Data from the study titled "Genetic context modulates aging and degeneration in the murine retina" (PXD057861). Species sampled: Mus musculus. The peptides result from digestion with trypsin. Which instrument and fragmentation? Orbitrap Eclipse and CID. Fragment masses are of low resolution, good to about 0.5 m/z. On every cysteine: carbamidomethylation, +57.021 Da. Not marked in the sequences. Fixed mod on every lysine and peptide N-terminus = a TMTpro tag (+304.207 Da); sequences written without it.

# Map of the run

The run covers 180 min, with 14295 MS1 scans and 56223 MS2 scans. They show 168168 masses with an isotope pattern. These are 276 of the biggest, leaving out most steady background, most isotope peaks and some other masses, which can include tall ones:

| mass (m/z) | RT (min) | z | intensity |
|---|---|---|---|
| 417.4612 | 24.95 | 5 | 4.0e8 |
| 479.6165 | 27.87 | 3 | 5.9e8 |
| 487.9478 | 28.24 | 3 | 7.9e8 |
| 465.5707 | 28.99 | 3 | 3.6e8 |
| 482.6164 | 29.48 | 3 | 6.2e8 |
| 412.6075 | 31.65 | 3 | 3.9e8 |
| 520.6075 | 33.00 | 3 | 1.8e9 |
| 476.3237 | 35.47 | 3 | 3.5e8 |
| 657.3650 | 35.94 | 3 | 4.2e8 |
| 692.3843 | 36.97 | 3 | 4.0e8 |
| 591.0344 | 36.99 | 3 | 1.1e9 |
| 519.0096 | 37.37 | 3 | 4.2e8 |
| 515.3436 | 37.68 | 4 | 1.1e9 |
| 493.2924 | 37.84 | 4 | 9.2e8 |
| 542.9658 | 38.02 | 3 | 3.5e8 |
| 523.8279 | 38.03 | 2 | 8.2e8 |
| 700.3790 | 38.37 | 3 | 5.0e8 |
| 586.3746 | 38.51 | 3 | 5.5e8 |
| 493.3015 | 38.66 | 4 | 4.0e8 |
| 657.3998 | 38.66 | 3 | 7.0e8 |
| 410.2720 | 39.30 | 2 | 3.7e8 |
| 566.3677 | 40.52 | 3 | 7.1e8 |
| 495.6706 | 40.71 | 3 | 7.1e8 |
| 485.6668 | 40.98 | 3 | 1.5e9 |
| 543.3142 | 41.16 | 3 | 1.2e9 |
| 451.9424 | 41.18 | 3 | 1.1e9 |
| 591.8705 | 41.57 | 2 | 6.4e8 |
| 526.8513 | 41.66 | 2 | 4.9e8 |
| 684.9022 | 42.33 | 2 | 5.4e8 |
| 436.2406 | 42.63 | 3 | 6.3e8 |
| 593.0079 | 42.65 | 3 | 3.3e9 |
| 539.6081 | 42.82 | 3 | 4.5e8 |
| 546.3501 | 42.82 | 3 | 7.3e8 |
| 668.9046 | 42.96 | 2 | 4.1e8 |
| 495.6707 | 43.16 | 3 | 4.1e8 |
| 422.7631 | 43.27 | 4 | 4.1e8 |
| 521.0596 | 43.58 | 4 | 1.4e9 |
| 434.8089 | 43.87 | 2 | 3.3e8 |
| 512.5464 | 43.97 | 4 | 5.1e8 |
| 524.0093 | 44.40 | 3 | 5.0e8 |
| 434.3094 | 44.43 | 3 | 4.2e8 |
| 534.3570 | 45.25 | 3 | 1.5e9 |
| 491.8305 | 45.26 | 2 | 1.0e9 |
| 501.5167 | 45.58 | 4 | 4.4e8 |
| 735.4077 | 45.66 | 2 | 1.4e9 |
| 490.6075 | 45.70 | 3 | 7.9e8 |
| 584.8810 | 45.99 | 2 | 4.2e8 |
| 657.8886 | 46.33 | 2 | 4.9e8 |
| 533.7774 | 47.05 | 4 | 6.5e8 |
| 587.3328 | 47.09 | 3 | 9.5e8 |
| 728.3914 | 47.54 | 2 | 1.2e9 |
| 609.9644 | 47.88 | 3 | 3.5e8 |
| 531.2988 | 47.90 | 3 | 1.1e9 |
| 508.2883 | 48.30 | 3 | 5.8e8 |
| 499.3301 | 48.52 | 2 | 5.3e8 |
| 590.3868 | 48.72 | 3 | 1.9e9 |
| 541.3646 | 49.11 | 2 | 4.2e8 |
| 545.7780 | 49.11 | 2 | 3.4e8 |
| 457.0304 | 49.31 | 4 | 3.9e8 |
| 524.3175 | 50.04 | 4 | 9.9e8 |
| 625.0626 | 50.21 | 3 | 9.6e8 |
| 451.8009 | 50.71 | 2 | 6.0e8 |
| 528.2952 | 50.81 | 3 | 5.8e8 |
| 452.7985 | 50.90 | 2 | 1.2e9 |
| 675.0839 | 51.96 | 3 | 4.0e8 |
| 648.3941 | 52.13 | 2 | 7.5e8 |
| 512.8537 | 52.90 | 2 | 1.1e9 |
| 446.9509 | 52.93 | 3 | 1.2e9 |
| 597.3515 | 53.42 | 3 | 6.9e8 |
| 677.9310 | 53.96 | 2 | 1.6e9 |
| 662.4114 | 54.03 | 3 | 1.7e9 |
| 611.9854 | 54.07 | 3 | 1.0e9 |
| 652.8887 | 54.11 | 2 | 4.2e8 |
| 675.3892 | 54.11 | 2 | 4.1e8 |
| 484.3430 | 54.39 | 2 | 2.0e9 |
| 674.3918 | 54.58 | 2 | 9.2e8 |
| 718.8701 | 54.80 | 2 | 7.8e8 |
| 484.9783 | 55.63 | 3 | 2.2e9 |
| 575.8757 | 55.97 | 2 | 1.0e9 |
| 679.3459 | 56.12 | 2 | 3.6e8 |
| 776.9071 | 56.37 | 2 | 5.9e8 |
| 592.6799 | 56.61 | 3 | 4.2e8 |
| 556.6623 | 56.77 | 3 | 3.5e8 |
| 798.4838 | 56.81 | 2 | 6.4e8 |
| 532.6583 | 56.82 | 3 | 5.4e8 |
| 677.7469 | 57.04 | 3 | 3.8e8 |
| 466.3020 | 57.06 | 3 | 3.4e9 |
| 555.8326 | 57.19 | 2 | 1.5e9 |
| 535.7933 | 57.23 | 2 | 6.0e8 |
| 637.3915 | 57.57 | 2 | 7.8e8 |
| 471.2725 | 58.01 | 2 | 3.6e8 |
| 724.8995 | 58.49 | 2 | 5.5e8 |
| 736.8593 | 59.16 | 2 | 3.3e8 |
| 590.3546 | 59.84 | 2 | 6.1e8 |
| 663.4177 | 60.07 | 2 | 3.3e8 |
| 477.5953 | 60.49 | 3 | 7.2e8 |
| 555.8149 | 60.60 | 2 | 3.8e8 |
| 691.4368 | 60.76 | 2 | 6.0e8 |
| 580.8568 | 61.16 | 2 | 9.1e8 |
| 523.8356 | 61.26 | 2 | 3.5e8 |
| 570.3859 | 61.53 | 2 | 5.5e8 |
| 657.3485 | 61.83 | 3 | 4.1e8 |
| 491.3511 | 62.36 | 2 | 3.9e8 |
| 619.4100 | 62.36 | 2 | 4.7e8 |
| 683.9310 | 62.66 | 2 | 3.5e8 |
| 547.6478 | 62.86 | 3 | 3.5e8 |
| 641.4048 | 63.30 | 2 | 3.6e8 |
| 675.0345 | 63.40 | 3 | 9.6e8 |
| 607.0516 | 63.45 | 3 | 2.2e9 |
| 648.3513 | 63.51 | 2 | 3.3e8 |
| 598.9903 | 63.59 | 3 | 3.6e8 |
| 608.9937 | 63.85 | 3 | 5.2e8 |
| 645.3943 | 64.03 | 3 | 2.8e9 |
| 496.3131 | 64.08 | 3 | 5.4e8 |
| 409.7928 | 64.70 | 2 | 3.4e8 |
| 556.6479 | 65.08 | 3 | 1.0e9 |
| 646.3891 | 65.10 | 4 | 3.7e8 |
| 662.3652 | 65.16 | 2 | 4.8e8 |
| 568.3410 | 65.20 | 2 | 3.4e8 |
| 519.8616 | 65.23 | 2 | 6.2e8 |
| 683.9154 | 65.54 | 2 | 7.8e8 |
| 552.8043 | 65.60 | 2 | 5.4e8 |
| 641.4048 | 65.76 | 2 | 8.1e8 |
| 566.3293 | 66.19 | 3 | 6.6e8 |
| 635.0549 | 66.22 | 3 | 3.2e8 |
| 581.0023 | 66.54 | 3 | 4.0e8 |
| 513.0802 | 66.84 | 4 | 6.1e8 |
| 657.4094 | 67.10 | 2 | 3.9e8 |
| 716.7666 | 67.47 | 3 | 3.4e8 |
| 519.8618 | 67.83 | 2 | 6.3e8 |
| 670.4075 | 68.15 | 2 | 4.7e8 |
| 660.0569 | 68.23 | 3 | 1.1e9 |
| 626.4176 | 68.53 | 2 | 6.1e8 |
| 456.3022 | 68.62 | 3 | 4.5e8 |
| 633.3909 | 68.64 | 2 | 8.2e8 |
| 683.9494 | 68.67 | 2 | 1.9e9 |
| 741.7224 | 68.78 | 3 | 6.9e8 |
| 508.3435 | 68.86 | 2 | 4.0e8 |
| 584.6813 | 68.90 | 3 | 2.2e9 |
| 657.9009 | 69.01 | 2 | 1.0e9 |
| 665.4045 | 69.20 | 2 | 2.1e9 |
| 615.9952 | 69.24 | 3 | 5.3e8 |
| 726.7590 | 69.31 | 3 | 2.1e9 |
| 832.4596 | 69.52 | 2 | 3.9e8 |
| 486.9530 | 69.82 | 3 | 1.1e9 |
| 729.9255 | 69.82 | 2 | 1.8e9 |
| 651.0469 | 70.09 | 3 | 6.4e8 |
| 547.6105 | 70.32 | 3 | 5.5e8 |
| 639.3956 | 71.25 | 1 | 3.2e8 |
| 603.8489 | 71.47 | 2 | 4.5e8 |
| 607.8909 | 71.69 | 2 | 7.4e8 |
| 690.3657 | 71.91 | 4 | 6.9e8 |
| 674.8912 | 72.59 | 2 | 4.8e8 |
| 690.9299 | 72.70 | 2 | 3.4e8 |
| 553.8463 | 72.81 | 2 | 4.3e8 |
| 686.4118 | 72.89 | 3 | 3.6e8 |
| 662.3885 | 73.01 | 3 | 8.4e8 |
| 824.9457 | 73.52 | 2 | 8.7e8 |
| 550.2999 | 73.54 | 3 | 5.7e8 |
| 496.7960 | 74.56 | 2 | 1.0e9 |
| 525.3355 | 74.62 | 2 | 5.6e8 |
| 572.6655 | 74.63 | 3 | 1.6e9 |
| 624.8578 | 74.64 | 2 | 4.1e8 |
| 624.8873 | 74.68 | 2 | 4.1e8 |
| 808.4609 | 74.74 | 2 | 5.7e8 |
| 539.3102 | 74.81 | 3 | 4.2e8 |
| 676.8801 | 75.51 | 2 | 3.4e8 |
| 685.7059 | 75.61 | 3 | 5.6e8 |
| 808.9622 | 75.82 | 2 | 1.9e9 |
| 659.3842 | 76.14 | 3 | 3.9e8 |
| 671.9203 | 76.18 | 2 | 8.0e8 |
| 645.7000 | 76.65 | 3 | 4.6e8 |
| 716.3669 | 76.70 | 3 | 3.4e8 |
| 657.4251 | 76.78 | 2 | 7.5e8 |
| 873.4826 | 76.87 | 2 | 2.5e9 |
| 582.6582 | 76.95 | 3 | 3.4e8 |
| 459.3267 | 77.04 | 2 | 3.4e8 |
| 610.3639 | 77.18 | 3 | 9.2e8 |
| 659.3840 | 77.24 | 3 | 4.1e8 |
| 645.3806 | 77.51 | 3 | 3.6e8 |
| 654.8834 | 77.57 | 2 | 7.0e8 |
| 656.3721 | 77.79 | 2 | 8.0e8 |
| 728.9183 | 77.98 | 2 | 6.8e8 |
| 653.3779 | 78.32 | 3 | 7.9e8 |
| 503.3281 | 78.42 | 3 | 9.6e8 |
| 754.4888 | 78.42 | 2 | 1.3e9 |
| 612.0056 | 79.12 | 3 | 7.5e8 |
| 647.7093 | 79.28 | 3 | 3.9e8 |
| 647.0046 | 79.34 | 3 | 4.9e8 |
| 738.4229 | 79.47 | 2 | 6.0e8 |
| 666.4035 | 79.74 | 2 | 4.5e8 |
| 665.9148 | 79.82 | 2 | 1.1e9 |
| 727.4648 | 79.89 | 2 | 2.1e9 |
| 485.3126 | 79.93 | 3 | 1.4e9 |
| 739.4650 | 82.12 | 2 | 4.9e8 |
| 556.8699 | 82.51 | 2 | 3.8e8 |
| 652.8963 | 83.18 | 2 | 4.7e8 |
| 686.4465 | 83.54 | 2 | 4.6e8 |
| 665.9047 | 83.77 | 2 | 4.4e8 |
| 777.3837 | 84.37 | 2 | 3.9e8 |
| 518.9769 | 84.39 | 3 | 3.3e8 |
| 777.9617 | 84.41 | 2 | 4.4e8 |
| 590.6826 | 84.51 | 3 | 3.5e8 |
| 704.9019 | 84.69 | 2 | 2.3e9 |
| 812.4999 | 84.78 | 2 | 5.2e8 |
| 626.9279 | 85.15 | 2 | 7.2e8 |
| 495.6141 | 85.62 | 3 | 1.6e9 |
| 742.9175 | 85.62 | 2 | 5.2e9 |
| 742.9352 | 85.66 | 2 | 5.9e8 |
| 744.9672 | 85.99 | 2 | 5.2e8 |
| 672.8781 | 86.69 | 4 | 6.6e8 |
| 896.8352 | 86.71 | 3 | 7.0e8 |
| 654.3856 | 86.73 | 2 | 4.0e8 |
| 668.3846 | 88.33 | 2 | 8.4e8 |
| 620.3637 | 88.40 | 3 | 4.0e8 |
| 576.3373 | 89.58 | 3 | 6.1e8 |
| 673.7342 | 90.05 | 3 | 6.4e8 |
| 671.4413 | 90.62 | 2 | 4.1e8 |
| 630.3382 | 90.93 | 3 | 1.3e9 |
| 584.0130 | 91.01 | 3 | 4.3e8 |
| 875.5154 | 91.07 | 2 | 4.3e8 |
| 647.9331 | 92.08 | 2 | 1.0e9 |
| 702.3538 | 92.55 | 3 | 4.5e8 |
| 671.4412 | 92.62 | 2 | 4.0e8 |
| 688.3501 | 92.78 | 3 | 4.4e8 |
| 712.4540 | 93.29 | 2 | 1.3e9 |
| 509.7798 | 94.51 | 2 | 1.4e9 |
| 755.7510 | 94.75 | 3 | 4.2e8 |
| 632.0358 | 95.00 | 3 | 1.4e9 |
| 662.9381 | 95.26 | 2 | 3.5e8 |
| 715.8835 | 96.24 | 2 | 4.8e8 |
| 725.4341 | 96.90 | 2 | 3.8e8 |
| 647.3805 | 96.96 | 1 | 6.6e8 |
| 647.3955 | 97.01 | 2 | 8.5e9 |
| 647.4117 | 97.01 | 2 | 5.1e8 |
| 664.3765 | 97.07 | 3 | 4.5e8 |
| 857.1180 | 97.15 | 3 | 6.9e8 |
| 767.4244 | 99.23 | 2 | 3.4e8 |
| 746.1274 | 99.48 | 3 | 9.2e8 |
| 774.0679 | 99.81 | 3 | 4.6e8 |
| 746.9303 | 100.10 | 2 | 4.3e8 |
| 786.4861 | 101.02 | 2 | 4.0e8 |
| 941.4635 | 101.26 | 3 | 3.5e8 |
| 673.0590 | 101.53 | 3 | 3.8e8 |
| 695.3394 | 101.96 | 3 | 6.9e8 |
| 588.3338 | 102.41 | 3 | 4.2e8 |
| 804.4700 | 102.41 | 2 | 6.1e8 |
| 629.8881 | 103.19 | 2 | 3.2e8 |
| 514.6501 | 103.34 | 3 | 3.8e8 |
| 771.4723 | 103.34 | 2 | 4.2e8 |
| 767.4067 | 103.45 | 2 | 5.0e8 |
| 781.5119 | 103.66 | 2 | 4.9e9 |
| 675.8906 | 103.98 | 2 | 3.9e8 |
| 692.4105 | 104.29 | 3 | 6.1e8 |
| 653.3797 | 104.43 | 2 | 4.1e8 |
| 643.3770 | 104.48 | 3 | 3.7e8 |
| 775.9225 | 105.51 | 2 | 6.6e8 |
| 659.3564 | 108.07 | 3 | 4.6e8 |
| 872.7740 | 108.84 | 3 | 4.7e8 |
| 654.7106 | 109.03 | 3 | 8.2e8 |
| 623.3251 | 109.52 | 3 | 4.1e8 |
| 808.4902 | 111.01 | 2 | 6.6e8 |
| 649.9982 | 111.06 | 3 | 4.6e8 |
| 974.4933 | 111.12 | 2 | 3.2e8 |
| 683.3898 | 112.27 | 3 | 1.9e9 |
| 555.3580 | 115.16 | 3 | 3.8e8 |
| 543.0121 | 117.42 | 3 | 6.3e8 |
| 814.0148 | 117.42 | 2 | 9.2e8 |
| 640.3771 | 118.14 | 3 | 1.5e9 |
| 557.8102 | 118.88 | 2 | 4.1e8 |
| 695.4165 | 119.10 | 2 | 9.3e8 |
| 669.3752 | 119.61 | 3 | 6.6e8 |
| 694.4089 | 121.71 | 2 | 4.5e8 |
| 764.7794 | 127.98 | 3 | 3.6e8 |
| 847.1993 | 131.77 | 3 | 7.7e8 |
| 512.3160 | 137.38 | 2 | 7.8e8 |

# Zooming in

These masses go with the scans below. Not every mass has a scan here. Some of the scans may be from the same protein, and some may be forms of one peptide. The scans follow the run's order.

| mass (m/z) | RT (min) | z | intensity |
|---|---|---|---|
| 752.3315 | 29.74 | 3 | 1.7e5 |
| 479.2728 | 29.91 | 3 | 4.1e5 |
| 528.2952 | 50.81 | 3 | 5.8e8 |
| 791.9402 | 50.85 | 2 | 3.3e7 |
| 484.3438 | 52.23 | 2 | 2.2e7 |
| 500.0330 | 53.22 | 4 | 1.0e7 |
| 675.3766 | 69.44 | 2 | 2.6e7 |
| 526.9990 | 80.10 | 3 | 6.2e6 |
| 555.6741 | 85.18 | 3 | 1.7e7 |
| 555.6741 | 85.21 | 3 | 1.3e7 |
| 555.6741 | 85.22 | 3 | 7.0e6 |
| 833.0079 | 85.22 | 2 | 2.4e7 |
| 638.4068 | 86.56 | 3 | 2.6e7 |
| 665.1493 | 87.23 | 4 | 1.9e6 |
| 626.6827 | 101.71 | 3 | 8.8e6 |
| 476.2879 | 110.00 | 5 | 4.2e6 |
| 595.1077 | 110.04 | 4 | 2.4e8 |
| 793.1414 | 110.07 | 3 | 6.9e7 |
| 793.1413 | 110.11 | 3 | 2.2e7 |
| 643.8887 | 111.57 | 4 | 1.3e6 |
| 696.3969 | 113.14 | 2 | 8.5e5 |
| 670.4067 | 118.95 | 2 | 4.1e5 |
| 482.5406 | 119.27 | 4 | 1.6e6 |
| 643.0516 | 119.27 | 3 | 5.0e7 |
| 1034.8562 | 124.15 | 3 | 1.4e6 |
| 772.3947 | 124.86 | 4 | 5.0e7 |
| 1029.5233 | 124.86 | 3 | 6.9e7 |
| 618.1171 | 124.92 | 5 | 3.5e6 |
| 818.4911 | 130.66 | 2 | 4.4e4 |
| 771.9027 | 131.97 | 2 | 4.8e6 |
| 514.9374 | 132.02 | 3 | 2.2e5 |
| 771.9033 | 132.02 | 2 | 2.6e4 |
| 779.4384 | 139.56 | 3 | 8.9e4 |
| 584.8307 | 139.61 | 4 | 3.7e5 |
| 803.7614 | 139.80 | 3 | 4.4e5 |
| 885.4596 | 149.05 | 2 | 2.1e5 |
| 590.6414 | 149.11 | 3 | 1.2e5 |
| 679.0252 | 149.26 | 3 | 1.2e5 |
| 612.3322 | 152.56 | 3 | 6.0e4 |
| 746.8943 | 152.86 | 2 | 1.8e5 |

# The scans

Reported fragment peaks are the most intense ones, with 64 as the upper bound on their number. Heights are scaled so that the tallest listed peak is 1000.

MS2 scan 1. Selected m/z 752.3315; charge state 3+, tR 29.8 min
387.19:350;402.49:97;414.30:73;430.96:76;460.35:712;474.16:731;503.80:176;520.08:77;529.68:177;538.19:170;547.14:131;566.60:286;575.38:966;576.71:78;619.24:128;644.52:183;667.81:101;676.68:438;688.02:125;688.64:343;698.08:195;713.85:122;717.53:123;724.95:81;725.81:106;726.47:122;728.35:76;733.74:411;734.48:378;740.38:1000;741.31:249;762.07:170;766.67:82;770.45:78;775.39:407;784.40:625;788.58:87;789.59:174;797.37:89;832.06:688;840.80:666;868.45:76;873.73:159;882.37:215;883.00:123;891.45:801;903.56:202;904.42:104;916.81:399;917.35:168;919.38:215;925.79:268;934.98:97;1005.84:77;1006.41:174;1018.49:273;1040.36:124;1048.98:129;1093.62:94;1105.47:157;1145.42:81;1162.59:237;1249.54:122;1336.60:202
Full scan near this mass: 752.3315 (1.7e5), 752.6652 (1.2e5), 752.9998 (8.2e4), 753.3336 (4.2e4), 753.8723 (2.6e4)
Peaks accounted for:
ion	m/z
y3	387.19
y4	474.16
y5	575.38
y8	903.56
y9	1018.49
y10	1105.47
y11	1162.59
y12	1249.54
y13	1336.60
y14^2+	726.47
b5	919.38
b5^2+	460.35
b6	1006.41
b6^2+	503.80
b9^2+	619.24
b10^2+	676.68
b11^2+	733.74
b12^2+	784.40
b13^2+	840.80
b14^2+	891.45
b15^2+	934.98
y15-H2O^2+	797.37
b10-H2O^2+	667.81
b11-H2O^2+	724.95
b12-H2O^2+	775.39
b13-H2O^2+	832.06
b14-H2O^2+	882.37
a1	414.30
y8 M+1	904.42
Best candidate: HSDCDSSGSDNTLTSPDR
ID confidence: 99%
Runners-up: none
Protein: Serine/threonine-protein kinase VRK3 (Vrk3, Q8K3G5)

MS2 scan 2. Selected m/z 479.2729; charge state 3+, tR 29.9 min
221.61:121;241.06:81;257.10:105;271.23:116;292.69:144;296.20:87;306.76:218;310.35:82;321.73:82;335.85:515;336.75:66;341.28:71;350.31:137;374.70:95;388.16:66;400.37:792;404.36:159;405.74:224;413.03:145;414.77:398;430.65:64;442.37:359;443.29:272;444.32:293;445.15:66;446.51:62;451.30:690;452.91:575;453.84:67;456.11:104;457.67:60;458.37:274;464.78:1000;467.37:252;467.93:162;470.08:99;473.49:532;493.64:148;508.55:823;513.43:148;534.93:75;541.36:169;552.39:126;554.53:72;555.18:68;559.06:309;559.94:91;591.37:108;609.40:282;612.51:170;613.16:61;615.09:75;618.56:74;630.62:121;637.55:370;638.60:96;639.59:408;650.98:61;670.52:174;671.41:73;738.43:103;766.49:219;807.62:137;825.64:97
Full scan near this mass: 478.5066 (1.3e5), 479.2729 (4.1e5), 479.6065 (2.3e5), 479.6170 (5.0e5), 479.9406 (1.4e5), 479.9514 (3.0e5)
Peaks accounted for:
ion	m/z
y1	451.30
y2	508.55
y3	637.55
y4	766.49
b1	442.37
b2	541.36
b2^2+	271.23
b3	670.52
b3^2+	335.85
b4^2+	400.37
b5^2+	464.78
b6^2+	493.64
a2	513.43
precursor-H2O^3+	473.49
y3 M+1	638.60
b3 M+1	671.41
Best candidate: HVEEEGK
ID confidence: 98%
Runners-up: none
Protein: Phosphoglycerate kinase 1 (Pgk1, P09411) (or a close relative)

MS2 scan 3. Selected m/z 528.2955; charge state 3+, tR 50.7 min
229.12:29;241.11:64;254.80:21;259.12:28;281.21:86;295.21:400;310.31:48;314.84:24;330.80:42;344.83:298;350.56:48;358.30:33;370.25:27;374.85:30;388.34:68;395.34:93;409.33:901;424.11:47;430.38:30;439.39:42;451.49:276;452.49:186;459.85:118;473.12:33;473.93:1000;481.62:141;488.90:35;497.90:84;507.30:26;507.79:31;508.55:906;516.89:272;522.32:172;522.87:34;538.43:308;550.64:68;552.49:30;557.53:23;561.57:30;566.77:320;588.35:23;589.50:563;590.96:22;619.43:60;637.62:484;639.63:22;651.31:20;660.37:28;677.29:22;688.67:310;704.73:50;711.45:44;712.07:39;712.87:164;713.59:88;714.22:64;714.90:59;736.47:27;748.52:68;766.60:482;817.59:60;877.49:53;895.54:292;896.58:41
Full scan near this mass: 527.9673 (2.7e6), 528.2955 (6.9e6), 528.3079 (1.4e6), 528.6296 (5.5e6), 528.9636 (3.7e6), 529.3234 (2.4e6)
Compared with scan 2, the neutral mass is about 147.07 Da heavier. The peaks in common include that scan's y1, y2, y3 and y4. Moved by the same mass, divided by the ion's charge: scan 2's b1 to 589.50 (b2 here), b2 to 688.67 (b3 here), b2^2+ to 344.83 (b3^2+ here), b3 to 817.59 (b4 here), b3^2+ to 409.33 (b4^2+ here).
Peaks accounted for:
ion	m/z
y1	451.49
y2	508.55
y3	637.62
y4	766.60
y5	895.54
y6^2+	497.90
b2	589.50
b2^2+	295.21
b3	688.67
b3^2+	344.83
b4	817.59
b4^2+	409.33
b5^2+	473.93
b6^2+	538.43
a2	561.57
y7^2+ or b7^2+	566.77
y5 M+1	896.58
Best candidate: FHVEEEGK
ID confidence: 99%
Runners-up: none
Protein: Phosphoglycerate kinase 1 (Pgk1, P09411) (or a close relative)

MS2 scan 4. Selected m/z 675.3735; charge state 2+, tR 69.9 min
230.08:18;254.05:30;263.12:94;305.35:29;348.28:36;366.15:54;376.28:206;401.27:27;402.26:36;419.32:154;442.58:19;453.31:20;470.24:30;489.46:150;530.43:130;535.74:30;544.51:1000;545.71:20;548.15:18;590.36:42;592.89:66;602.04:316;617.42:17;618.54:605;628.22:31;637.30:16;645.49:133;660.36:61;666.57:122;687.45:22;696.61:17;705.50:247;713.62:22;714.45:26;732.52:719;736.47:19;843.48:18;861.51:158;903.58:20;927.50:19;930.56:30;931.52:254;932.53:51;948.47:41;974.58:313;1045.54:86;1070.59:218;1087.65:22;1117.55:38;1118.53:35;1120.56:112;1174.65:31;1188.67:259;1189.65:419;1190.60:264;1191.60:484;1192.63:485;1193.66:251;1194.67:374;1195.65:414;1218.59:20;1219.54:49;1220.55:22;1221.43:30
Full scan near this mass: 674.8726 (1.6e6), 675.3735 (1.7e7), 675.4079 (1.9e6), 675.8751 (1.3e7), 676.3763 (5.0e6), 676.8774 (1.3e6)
Peaks accounted for:
ion	m/z
y2	263.12
y3	419.32
y5	645.49
y6	732.52
y7	861.51
y8	974.58
b1	376.28
b2	489.46
b3	618.54
b4	705.50
b6	931.52
b7	1087.65
b7^2+	544.51
y3-H2O	401.27
y3-NH3	402.26
y4-H2O	530.43
y6-H2O	714.45
y7-H2O	843.48
b4-H2O	687.45
b7-NH3	1070.59
a1	348.28
a3	590.36
precursor-H2O^2+	666.57
b6 M+1	932.53
Best candidate: ALESPERPF
ID confidence: 99%
Runners-up: none
Protein: Phosphoglycerate kinase 1 (Pgk1, P09411)

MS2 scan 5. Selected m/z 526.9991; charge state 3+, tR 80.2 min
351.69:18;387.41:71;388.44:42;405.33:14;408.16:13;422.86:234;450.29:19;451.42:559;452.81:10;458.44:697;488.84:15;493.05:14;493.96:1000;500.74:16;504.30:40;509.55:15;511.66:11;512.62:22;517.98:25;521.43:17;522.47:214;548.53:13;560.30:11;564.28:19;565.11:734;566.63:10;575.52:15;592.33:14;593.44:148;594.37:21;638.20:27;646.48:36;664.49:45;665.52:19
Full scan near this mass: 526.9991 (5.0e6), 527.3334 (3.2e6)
Peaks accounted for:
ion	m/z
y1	451.42
y2	522.47
y3	593.44
y4	664.49
b6^2+	387.41
b7^2+	422.86
b8^2+	458.44
b9^2+	493.96
b11^2+	565.11
y4-H2O	646.48
y3 M+1	594.37
y4 M+1	665.52
Best candidate: AAIAAAAAAAAK
ID confidence: 99%
Runners-up: none
Protein: a variant or close relative of Large ribosomal subunit protein eL14 (Rpl14, Q9CR57)

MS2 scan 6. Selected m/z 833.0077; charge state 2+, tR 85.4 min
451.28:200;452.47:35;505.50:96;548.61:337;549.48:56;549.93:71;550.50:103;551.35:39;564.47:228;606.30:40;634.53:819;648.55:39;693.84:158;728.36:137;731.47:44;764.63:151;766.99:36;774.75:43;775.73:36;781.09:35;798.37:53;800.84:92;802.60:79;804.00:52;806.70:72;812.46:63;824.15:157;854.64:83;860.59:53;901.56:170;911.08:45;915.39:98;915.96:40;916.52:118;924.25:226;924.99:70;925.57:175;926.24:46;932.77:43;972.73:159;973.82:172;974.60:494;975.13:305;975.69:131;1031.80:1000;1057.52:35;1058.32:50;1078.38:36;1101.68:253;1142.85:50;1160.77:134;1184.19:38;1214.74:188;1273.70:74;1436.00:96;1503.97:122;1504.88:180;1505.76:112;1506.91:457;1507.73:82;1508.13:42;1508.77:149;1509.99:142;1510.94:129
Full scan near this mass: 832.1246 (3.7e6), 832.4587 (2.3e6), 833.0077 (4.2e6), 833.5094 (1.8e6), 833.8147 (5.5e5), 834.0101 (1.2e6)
Peaks accounted for:
ion	m/z
y1	451.28
y2	564.47
y4	764.63
y7	1031.80
y8	1160.77
y9	1273.70
b2	505.50
b3	634.53
b4	731.47
b6	901.56
b7	972.73
b8	1101.68
b9	1214.74
y8-H2O	1142.85
b5-H2O	812.46
a3	606.30
a5	802.60
precursor-H2O^2+	824.15
y1 M+1	452.47
Best candidate: SLEPVAAELK
ID confidence: 99%
Runners-up: none
Protein: Phosphoglycerate kinase 1 (Pgk1, P09411)

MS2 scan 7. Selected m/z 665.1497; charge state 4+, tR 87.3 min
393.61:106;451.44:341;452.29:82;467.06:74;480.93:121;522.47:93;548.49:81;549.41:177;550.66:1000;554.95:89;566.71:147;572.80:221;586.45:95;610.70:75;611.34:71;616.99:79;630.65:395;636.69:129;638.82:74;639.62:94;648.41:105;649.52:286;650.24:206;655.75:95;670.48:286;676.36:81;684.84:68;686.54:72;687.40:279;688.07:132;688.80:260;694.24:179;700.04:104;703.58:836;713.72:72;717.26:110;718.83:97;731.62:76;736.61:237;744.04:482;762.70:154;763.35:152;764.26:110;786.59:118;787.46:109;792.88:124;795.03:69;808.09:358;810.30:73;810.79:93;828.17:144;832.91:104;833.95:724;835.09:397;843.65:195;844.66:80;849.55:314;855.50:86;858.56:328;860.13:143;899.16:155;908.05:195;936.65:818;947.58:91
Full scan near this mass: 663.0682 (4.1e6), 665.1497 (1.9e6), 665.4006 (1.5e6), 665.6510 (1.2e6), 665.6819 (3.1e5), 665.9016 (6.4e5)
Peaks accounted for:
ion	m/z
y1	451.44
y2	550.66
y3	649.52
y4	786.59
y5	843.65
y11^2+	700.04
y11^3+	467.06
y14^2+	849.55
y16^2+	947.58
b6^2+	480.93
b9^2+	630.65
b11^2+	687.40
b12^2+	744.04
b13^2+	808.09
b14^2+	858.56
b15^2+	908.05
b16^2+	936.65
b18^3+	703.58
y15^2+ or b15-H2O^2+	899.16
y1 M+1	452.29
y5 M+1	844.66
Best candidate: RFGVPVIADGGIQTVGHVVK
ID confidence: 99%
Runners-up: none
Protein: Inosine-5'-monophosphate dehydrogenase 1 (Impdh1, P50096)

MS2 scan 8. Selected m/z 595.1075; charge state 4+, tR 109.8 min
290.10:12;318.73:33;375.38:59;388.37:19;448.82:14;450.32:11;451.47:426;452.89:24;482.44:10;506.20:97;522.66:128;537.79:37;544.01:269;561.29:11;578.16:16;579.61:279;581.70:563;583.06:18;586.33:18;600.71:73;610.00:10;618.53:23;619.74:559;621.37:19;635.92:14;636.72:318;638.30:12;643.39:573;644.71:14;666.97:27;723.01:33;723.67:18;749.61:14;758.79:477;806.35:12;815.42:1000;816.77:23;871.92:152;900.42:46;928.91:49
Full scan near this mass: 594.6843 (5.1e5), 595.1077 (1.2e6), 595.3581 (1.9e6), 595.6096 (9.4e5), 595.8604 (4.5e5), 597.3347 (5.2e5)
Peaks accounted for:
ion	m/z
y1	451.47
y2	522.66
y3	579.61
y4	636.72
y5^2+	375.38
b3	618.53
b10^2+	723.01
b11^2+	758.79
b12^2+	815.42
b14^2+	900.42
b15^2+	928.91
b3-H2O	600.71
b13^2+ or y14-H2O^2+	871.92
Best candidate: ALESPERPFLAILGGAK
ID confidence: 99%
Runners-up: none
Protein: Phosphoglycerate kinase 1 (Pgk1, P09411)

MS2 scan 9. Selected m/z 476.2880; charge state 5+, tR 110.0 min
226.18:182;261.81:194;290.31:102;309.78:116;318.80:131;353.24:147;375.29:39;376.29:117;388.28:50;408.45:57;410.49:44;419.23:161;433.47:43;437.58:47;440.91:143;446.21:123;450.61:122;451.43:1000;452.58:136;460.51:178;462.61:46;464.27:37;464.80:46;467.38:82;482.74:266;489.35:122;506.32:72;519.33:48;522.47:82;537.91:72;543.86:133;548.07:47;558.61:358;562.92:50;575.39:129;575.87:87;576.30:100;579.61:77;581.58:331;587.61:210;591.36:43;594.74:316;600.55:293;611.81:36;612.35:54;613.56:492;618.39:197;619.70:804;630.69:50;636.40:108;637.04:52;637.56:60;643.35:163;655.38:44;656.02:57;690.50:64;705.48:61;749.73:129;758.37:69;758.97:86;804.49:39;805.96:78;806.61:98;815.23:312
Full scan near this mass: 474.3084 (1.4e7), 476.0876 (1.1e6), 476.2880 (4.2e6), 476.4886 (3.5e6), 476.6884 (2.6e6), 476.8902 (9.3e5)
Same neutral mass as scan 8, in a different charge state and at about the same time. Shared peaks include that scan's b3, b12^2+, y1, y2, y3 and y4.
Peaks accounted for:
ion	m/z
y1	451.43
y2	522.47
y2^2+	261.81
y3	579.61
y3^2+	290.31
y4	636.40
y4^2+	318.80
y7^2+	467.38
y13^3+	558.61
y14^3+	587.61
b1	376.29
b2	489.35
b3	618.39
b4	705.48
b12^2+	815.23
y1-H2O	433.47
b3-H2O	600.55
y5 or b11-H2O^2+	749.73
y1 M+1	452.58
Best candidate: ALESPERPFLAILGGAK
ID confidence: 99%
Runners-up: none
Protein: Phosphoglycerate kinase 1 (Pgk1, P09411)

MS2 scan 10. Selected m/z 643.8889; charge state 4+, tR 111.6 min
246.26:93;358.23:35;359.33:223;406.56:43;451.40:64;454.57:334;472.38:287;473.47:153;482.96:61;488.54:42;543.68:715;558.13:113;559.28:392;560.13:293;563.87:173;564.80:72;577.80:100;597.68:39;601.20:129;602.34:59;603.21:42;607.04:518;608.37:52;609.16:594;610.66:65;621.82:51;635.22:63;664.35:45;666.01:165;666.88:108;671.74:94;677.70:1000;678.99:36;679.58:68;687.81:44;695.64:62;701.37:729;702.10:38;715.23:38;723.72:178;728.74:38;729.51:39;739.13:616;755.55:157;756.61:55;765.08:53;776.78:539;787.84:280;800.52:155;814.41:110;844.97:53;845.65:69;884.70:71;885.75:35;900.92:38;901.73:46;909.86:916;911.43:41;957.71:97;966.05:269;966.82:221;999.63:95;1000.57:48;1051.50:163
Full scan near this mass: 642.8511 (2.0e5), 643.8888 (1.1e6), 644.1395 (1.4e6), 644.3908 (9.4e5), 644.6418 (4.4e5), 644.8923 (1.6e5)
Peaks accounted for:
ion	m/z
y2	246.26
y3	359.33
y4	472.38
y5	543.68
y7	755.55
y8	884.70
y9	999.63
y11^2+	621.82
y12^2+	678.99
y13^2+	728.74
b3^2+	454.57
b5^2+	559.28
b6^2+	609.16
b7^2+	666.01
b8^2+	723.72
b9^2+	787.84
b10^2+	844.97
b11^2+	909.86
b12^2+	966.05
b14^2+	1051.50
y7 M+1	756.61
y8 M+1	885.75
y9 M+1	1000.57
Best candidate: GKLPIVNDQDELVAIIAR
ID confidence: 95%
Runners-up: none
Protein: Inosine-5'-monophosphate dehydrogenase 1 (Impdh1, P50096)

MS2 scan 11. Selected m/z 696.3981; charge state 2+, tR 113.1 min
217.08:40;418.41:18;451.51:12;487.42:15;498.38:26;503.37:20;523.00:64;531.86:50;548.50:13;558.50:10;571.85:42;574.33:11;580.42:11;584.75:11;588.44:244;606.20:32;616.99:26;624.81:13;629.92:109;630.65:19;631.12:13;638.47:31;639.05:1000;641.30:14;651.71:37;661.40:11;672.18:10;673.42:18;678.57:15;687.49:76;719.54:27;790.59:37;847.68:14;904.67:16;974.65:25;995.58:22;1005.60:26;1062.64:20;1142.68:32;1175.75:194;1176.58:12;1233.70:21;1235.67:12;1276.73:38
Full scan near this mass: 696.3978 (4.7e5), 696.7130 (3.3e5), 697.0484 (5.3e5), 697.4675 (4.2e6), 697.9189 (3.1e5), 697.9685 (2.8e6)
Peaks accounted for:
ion	m/z
y2	217.08
y11	974.65
b3	606.20
b4	719.54
b5	790.59
b8	1005.60
b9	1062.64
b10	1175.75
b11	1276.73
b3-H2O	588.44
precursor-H2O^2+	687.49
b10 M+1	1176.58
Best candidate: LGMIAGGTGITP
ID confidence: 99%
Runners-up: none
Protein: NADH-cytochrome b5 reductase 1 (Cyb5r1, Q9DB73) (or a close relative)

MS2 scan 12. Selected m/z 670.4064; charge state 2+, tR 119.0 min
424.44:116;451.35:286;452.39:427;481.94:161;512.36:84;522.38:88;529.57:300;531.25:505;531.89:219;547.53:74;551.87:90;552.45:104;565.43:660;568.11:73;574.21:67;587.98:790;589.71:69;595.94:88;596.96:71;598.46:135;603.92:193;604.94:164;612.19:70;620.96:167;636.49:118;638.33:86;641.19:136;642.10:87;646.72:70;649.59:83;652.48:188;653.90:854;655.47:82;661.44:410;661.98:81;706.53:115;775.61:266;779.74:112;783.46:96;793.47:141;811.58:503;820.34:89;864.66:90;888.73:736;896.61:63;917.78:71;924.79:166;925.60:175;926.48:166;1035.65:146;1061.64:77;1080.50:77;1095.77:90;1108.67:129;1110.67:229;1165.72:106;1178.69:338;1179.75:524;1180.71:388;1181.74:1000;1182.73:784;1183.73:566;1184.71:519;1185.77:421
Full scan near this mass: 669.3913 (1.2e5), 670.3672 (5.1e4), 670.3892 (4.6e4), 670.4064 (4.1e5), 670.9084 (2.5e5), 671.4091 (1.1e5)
Peaks accounted for:
ion	m/z
y5	529.57
y7	775.61
y8	888.73
b1	452.39
b2	565.43
b4	811.58
b7	1108.67
b8	1165.72
y5-NH3	512.36
b2-H2O	547.53
b3-H2O	646.72
b4-H2O	793.47
a1	424.44
a3	636.49
precursor-H2O^2+	661.44
Best candidate: FLVFPSLGR
ID confidence: 95%
Runners-up: none
Protein: Serine/threonine-protein kinase VRK3 (Vrk3, Q8K3G5)

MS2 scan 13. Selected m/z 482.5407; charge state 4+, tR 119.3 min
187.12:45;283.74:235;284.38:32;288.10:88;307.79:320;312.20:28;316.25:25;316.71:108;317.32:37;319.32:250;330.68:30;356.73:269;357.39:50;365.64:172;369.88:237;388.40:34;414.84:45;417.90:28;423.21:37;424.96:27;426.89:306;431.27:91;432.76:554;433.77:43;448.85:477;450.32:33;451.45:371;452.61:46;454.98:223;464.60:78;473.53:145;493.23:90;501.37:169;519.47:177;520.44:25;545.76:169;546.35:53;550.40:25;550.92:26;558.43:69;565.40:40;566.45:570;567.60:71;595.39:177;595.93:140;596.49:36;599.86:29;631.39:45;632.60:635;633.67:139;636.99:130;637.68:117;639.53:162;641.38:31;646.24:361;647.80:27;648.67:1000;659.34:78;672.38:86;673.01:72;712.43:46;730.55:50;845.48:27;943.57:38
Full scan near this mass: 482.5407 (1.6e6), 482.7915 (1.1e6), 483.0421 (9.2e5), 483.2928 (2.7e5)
Peaks accounted for:
ion	m/z
y1	451.45
y2	566.45
y2^2+	283.74
y3^2+	319.32
y4^2+	369.88
y6^2+	493.23
y7^2+	550.40
y8^2+	599.86
y9^2+	648.67
b2	519.47
b3	632.60
b7^2+	545.76
b8^2+	595.39
b9^2+	646.24
y9-H2O^2+	639.53
b2-H2O	501.37
b9-H2O^2+	636.99
y1 M+1	452.61
b2 M+1	520.44
y2 M+1	567.60
b3 M+1	633.67
Best candidate: ITLPVDFVTADK
ID confidence: 99%
Runners-up: none
Protein: Phosphoglycerate kinase 1 (Pgk1, P09411)

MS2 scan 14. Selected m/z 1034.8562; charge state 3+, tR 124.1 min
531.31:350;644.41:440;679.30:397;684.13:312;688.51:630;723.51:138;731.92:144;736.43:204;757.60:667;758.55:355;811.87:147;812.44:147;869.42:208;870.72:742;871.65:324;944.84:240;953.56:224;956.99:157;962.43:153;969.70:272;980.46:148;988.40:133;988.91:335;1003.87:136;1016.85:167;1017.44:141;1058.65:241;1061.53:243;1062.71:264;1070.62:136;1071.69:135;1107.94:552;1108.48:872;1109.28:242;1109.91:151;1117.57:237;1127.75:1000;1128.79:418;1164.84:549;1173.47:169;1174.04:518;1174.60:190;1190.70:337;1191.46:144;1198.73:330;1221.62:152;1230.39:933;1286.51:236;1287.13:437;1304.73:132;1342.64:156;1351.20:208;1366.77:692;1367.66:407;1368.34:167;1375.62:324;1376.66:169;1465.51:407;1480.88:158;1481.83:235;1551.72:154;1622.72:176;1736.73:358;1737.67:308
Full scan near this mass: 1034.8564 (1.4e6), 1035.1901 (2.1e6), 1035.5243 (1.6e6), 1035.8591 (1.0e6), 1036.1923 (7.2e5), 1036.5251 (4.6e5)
Peaks accounted for: nothing assigned
Best candidate: no confident match

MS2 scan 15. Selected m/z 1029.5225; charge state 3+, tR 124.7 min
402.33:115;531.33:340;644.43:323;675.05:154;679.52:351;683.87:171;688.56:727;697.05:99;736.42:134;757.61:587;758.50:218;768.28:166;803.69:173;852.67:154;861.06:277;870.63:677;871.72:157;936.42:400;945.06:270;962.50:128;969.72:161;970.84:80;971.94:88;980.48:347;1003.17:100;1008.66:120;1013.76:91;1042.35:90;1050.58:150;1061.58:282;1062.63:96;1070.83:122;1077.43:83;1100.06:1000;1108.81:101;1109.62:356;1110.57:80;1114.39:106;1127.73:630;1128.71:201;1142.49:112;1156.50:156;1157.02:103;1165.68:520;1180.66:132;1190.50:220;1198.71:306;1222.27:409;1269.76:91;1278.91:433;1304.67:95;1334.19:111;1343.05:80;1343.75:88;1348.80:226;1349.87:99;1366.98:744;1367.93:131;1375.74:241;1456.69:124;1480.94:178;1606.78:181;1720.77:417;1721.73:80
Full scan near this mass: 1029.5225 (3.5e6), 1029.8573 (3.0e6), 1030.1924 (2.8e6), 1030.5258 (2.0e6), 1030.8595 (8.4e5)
Peaks accounted for:
ion	m/z
y3	402.33
y4	531.33
y5	644.43
y6	757.61
y7	870.63
y8	969.72
y9	1070.83
y10	1127.73
y11	1198.71
y12	1269.76
y13	1366.98
y13^2+	683.87
y14	1480.94
y19^2+	1013.76
b3	679.52
b4	736.42
b6	962.50
b7	1061.58
b8	1190.50
b9	1304.67
b10	1375.74
b10^2+	688.56
b12	1606.78
b13	1720.77
b13^2+	861.06
b15^2+	945.06
b16^2+	980.48
b20^2+	1165.68
b21^2+	1222.27
b22^2+	1278.91
b25^2+	1456.69
y13-H2O^2+	675.05
b18-H2O^2+	1050.58
b19-H2O^2+	1100.06
y25^2+ or b23-H2O^2+	1334.19
y6 M+1	758.50
y7 M+1	871.72
y8 M+1	970.84
b7 M+1	1062.63
y10 M+1	1128.71
y13 M+1	1367.93
b13 M+1	1721.73
Best candidate: DCVGPEVENACANPAAGTVILLENLR
ID confidence: 99%
Runners-up: none
Protein: Phosphoglycerate kinase 1 (Pgk1, P09411)

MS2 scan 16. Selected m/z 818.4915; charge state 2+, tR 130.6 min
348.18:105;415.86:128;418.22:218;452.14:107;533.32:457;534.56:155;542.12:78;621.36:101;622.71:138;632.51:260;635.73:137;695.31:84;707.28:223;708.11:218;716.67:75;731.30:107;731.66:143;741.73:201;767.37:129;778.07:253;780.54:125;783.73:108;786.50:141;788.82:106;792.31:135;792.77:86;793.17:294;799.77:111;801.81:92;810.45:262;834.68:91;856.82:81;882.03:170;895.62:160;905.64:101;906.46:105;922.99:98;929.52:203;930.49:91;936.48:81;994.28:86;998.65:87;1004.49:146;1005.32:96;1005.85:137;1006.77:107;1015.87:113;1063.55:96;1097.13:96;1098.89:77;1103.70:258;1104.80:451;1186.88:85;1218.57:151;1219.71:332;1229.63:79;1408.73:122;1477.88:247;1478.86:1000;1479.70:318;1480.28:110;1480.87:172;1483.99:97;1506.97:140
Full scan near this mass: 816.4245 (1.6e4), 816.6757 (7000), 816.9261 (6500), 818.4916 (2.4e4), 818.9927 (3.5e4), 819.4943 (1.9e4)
Peaks accounted for:
ion	m/z
y7	707.28
y10	1004.49
y11	1103.70
y12	1218.57
b1	418.22
b2	533.32
b4	731.30
b6	929.52
b7-H2O	998.65
b6 M+1	930.49
y10 M+1	1005.32
Best candidate: LDVVVVSVAGAFR
ID confidence: 99%
Runners-up: none
Protein: Atlastin-3 (Atl3, Q91YH5)

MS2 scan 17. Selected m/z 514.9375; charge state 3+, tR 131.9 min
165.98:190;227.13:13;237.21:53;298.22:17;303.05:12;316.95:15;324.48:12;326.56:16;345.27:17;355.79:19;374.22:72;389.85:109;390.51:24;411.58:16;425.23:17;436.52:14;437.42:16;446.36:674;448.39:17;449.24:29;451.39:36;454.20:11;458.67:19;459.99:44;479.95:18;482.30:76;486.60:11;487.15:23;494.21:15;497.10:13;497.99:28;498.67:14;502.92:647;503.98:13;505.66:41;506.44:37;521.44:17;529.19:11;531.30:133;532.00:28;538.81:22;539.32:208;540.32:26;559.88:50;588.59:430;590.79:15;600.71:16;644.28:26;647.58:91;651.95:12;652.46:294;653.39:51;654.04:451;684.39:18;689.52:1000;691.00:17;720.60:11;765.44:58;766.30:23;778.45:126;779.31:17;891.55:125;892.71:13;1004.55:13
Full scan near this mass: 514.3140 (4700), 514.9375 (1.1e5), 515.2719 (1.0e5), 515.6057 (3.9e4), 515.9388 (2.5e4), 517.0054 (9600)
Peaks accounted for:
ion	m/z
y1	165.98
y2	237.21
y5	482.30
y6	539.32
y7	652.46
y8	765.44
b3	647.58
b4	778.45
b4^2+	389.85
b5	891.55
b5^2+	446.36
b6^2+	502.92
b7^2+	531.30
b8^2+	559.88
b9^2+	588.59
b10^2+	654.04
b11^2+	689.52
y6 M+1	540.32
y7 M+1	653.39
y8 M+1	766.30
b4 M+1	779.31
b5 M+1	892.71
Best candidate: VNEMIIGGGMAF
ID confidence: 99%
Runners-up: none
Protein: Phosphoglycerate kinase 1 (Pgk1, P09411)

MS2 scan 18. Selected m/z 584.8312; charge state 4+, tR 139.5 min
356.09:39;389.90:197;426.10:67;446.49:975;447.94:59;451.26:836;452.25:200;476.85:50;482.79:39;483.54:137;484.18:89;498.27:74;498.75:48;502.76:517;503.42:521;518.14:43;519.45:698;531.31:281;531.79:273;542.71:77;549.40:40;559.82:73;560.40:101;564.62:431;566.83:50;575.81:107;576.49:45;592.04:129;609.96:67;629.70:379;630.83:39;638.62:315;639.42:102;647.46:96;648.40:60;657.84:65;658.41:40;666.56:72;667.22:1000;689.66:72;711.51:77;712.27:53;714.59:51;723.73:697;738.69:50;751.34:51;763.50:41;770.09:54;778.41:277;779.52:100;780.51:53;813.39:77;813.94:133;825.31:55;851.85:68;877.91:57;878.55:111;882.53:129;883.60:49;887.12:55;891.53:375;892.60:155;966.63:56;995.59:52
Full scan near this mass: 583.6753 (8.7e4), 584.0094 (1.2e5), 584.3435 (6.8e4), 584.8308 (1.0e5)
Relative to scan 17, the neutral mass is about 793.51 Da heavier. Recurring here: that scan's b3, b4, b4^2+, b5, b5^2+ and b7^2+.
Peaks accounted for:
ion	m/z
y1	451.26
y2	564.62
y3	711.51
y8^2+	609.96
y9^2+	638.62
y10^2+	667.22
y11^2+	723.73
b3	647.46
b4	778.41
b4^2+	389.90
b5	891.53
b5^2+	446.49
b7^2+	531.31
y1 M+1	452.25
b4 M+1	779.52
b5 M+1	892.60
Best candidate: VNEMIIGGGMAFTFLK
ID confidence: 99%
Runners-up: none
Protein: Phosphoglycerate kinase 1 (Pgk1, P09411)

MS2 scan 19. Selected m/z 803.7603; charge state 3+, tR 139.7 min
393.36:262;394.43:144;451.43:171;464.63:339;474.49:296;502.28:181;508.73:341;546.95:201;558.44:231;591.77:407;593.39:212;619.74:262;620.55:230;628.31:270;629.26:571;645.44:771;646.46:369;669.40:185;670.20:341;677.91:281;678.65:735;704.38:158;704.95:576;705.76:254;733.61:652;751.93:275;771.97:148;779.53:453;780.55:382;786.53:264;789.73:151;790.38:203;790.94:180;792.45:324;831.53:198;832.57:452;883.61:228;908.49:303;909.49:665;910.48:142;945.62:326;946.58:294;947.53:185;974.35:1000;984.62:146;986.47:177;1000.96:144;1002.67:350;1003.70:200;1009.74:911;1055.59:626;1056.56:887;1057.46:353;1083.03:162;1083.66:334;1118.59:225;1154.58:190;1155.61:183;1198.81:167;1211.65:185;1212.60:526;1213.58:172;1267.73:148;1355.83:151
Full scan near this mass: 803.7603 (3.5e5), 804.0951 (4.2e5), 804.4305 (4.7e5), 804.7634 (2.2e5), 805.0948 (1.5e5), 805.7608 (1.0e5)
Peaks accounted for:
ion	m/z
y3	393.36
y5	593.39
y6	779.53
y7	908.49
y8	1055.59
y9	1154.58
y10	1211.65
y12^2+	704.38
y14^2+	790.38
b3	645.44
b4	831.53
b5	945.62
b6	1002.67
b8	1198.81
b10^2+	677.91
b6-H2O	984.62
b3 M+1	646.46
b6 M+1	1003.70
Best candidate: QIVWNGPVGVFEWEAFAR
ID confidence: 99%
Runners-up: none
Protein: Phosphoglycerate kinase 1 (Pgk1, P09411)

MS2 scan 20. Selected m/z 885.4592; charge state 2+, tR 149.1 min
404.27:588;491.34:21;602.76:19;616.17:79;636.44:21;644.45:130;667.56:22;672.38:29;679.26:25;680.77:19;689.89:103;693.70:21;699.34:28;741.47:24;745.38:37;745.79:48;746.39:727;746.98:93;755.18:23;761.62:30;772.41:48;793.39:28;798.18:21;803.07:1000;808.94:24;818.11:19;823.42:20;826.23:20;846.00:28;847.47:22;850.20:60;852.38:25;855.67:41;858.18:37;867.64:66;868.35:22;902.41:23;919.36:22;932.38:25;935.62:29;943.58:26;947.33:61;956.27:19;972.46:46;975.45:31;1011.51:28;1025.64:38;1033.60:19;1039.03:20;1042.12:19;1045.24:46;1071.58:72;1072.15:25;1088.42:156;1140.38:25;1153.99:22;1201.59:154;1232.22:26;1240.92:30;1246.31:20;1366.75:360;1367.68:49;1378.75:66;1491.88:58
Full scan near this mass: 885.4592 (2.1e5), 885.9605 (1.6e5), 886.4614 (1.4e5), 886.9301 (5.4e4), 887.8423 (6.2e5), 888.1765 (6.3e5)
Peaks accounted for:
ion	m/z
y5	699.34
y8	1025.64
y11	1366.75
b1	404.27
b4	745.38
b6	943.58
b7	1071.58
b9	1378.75
b10	1491.88
y11 M+1	1367.68
Best candidate: VPEDPTQCFLLF
ID confidence: 99%
Runners-up: none
Protein: NADH-cytochrome b5 reductase 1 (Cyb5r1, Q9DB73)

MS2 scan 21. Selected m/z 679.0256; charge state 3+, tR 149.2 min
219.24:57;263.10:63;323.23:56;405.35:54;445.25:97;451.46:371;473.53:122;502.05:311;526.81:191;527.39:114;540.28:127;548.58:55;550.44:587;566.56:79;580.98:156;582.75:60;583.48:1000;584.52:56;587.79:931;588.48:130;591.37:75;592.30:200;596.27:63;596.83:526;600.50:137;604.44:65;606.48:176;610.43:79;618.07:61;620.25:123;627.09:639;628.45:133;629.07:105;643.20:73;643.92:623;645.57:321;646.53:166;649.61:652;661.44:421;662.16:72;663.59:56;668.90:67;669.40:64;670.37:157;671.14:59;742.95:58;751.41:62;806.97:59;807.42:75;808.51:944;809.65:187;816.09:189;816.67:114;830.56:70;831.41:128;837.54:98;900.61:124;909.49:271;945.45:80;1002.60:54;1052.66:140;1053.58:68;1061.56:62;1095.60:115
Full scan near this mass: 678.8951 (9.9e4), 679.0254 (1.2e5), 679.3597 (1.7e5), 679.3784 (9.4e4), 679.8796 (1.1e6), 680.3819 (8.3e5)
Compared with scan 19, the neutral mass is about 374.20 Da lighter. Shared peaks include scan 19's b3, b4, b5 and b6. Shifted by that mass: scan 19's y5 to 219.24 (y2 here), y10 to 837.54 (y7 here).
Peaks accounted for:
ion	m/z
y2	219.24
y7	837.54
b3	645.57
b4	831.41
b5	945.45
b5^2+	473.53
b6	1002.60
b7^2+	550.44
b11^2+	751.41
b12^2+	816.09
b13^2+	909.49
b10-H2O^2+	668.90
b12-H2O^2+	806.97
b9^2+ or b3-NH3	628.45
b3 M+1	646.53
Best candidate: QIVWNGPVGVFEWEA
ID confidence: 90%
Runners-up: none
Protein: Phosphoglycerate kinase 1 (Pgk1, P09411)

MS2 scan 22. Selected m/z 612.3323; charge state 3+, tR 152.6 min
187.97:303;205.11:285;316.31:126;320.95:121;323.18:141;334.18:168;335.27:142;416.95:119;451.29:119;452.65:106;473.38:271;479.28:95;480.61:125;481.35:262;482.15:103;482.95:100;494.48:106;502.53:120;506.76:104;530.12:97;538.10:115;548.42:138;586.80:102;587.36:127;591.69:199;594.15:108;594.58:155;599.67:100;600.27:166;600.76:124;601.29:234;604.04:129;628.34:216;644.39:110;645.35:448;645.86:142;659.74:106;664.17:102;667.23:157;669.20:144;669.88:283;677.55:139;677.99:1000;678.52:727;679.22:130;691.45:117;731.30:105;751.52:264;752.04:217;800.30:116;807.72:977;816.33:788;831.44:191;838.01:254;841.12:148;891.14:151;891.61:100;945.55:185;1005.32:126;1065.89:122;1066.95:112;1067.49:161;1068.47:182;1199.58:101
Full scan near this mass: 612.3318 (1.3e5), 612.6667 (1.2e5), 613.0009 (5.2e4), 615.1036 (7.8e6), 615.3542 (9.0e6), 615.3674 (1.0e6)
Compared with scan 21, this peptide measures about 200.08 Da lighter. Shared peaks include scan 21's b3, b4, b5, b11^2+ and b12^2+.
Peaks accounted for:
ion	m/z
y1	205.11
y2	334.18
y3	481.35
b3	645.35
b4	831.44
b5	945.55
b10^2+	677.99
b11^2+	751.52
b12^2+	816.33
b9^2+ or b3-NH3	628.34
Best candidate: QIVWNGPVGVFEW
ID confidence: 90%
Runners-up: none
Protein: Phosphoglycerate kinase 1 (Pgk1, P09411)

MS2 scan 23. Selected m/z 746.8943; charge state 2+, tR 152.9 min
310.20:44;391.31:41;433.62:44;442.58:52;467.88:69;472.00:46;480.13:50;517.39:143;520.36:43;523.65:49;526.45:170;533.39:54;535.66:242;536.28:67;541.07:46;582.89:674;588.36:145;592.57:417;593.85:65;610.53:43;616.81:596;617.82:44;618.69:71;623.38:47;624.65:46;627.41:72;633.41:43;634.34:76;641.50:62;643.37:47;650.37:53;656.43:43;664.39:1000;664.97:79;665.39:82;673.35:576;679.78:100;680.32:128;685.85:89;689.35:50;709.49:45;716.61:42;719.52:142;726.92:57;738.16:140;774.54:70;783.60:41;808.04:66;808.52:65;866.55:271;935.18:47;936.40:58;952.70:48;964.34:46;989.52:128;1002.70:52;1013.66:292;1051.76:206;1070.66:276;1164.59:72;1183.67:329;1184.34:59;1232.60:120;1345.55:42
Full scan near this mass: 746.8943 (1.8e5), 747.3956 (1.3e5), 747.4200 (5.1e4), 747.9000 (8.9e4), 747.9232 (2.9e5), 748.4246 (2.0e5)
Peaks accounted for:
ion	m/z
y2	310.20
y5	627.41
y6	774.54
b2	533.39
b3	719.52
b4	866.55
b5	1013.66
b6	1070.66
b7	1183.67
precursor-H2O^2+	738.16
Best candidate: EVWFFGLQY
ID confidence: 99%
Runners-up: none
Protein: Moesin (Msn, P26041) (or a close relative)

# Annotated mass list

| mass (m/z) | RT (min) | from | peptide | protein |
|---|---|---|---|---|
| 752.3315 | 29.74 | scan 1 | HSDCDSSGSDNTLTSPDR | Vrk3 |
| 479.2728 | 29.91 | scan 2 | HVEEEGK | Pgk1 (or a close relative) |
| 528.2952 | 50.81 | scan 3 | FHVEEEGK | Pgk1 (or a close relative) |
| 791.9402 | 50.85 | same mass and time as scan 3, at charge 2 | FHVEEEGK | Pgk1 (or a close relative) |
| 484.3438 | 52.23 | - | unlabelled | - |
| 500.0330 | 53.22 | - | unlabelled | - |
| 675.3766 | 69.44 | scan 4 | ALESPERPF | Pgk1 |
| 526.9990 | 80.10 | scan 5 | AAIAAAAAAAAK | a variant or close relative of Rpl14 |
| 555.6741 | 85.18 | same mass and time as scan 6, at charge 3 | SLEPVAAELK | Pgk1 |
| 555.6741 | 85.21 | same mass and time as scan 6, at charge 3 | SLEPVAAELK | Pgk1 |
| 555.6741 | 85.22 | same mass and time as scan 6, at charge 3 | SLEPVAAELK | Pgk1 |
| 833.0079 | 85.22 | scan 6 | SLEPVAAELK | Pgk1 |
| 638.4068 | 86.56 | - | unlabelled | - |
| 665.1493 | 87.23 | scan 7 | RFGVPVIADGGIQTVGHVVK | Impdh1 |
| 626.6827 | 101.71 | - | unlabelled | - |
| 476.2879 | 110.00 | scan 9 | ALESPERPFLAILGGAK | Pgk1 |
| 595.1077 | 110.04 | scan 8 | ALESPERPFLAILGGAK | Pgk1 |
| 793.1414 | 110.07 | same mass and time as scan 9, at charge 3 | ALESPERPFLAILGGAK | Pgk1 |
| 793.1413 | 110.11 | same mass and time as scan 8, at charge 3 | ALESPERPFLAILGGAK | Pgk1 |
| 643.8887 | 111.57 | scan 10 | GKLPIVNDQDELVAIIAR | Impdh1 |
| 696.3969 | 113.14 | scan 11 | LGMIAGGTGITP | Cyb5r1 (or a close relative) |
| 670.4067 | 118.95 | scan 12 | FLVFPSLGR | Vrk3 |
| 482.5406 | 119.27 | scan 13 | ITLPVDFVTADK | Pgk1 |
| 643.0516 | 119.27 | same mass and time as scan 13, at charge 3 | ITLPVDFVTADK | Pgk1 |
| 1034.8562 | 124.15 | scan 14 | unlabelled | - |
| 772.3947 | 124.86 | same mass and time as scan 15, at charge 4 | DCVGPEVENACANPAAGTVILLENLR | Pgk1 |
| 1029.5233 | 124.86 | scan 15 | DCVGPEVENACANPAAGTVILLENLR | Pgk1 |
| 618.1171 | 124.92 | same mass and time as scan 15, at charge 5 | DCVGPEVENACANPAAGTVILLENLR | Pgk1 |
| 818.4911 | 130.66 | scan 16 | LDVVVVSVAGAFR | Atl3 |
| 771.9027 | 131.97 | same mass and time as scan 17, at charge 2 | VNEMIIGGGMAF | Pgk1 |
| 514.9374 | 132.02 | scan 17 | VNEMIIGGGMAF | Pgk1 |
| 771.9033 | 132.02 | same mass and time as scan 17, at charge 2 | VNEMIIGGGMAF | Pgk1 |
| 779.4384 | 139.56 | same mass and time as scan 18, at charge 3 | VNEMIIGGGMAFTFLK | Pgk1 |
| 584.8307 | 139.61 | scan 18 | VNEMIIGGGMAFTFLK | Pgk1 |
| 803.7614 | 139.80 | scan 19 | QIVWNGPVGVFEWEAFAR | Pgk1 |
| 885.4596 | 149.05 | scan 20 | VPEDPTQCFLLF | Cyb5r1 |
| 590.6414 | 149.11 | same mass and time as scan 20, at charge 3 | VPEDPTQCFLLF | Cyb5r1 |
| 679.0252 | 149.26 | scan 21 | QIVWNGPVGVFEWEA | Pgk1 |
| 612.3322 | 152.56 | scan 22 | QIVWNGPVGVFEW | Pgk1 |
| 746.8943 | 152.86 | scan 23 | EVWFFGLQY | Msn (or a close relative) |

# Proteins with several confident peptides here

- Scans 1 and 12: 2 peptides of Serine/threonine-protein kinase VRK3 (Vrk3, Q8K3G5). These scans cover residues 77-94 and 235-243 of its 453 residues.
- Scans 2, 3, 4, 6, 8, 9, 13, 15, 17, 18, 19, 21 and 22: 12 peptides of Phosphoglycerate kinase 1 (Pgk1, P09411). These scans cover residues 77-86, 98-131, 200-216, 231-246, 280-291 and 333-350 of its 417 residues. 2 of the peptides could also come from a close relative.
- Scans 7 and 10: 2 peptides of Inosine-5'-monophosphate dehydrogenase 1 (Impdh1, P50096). These scans cover residues 207-224 and 356-375 of its 514 residues.
- Scans 11 and 20: 2 peptides of NADH-cytochrome b5 reductase 1 (Cyb5r1, Q9DB73). These scans cover residues 179-190 and 201-212 of its 305 residues. 1 of the peptides could also come from a close relative.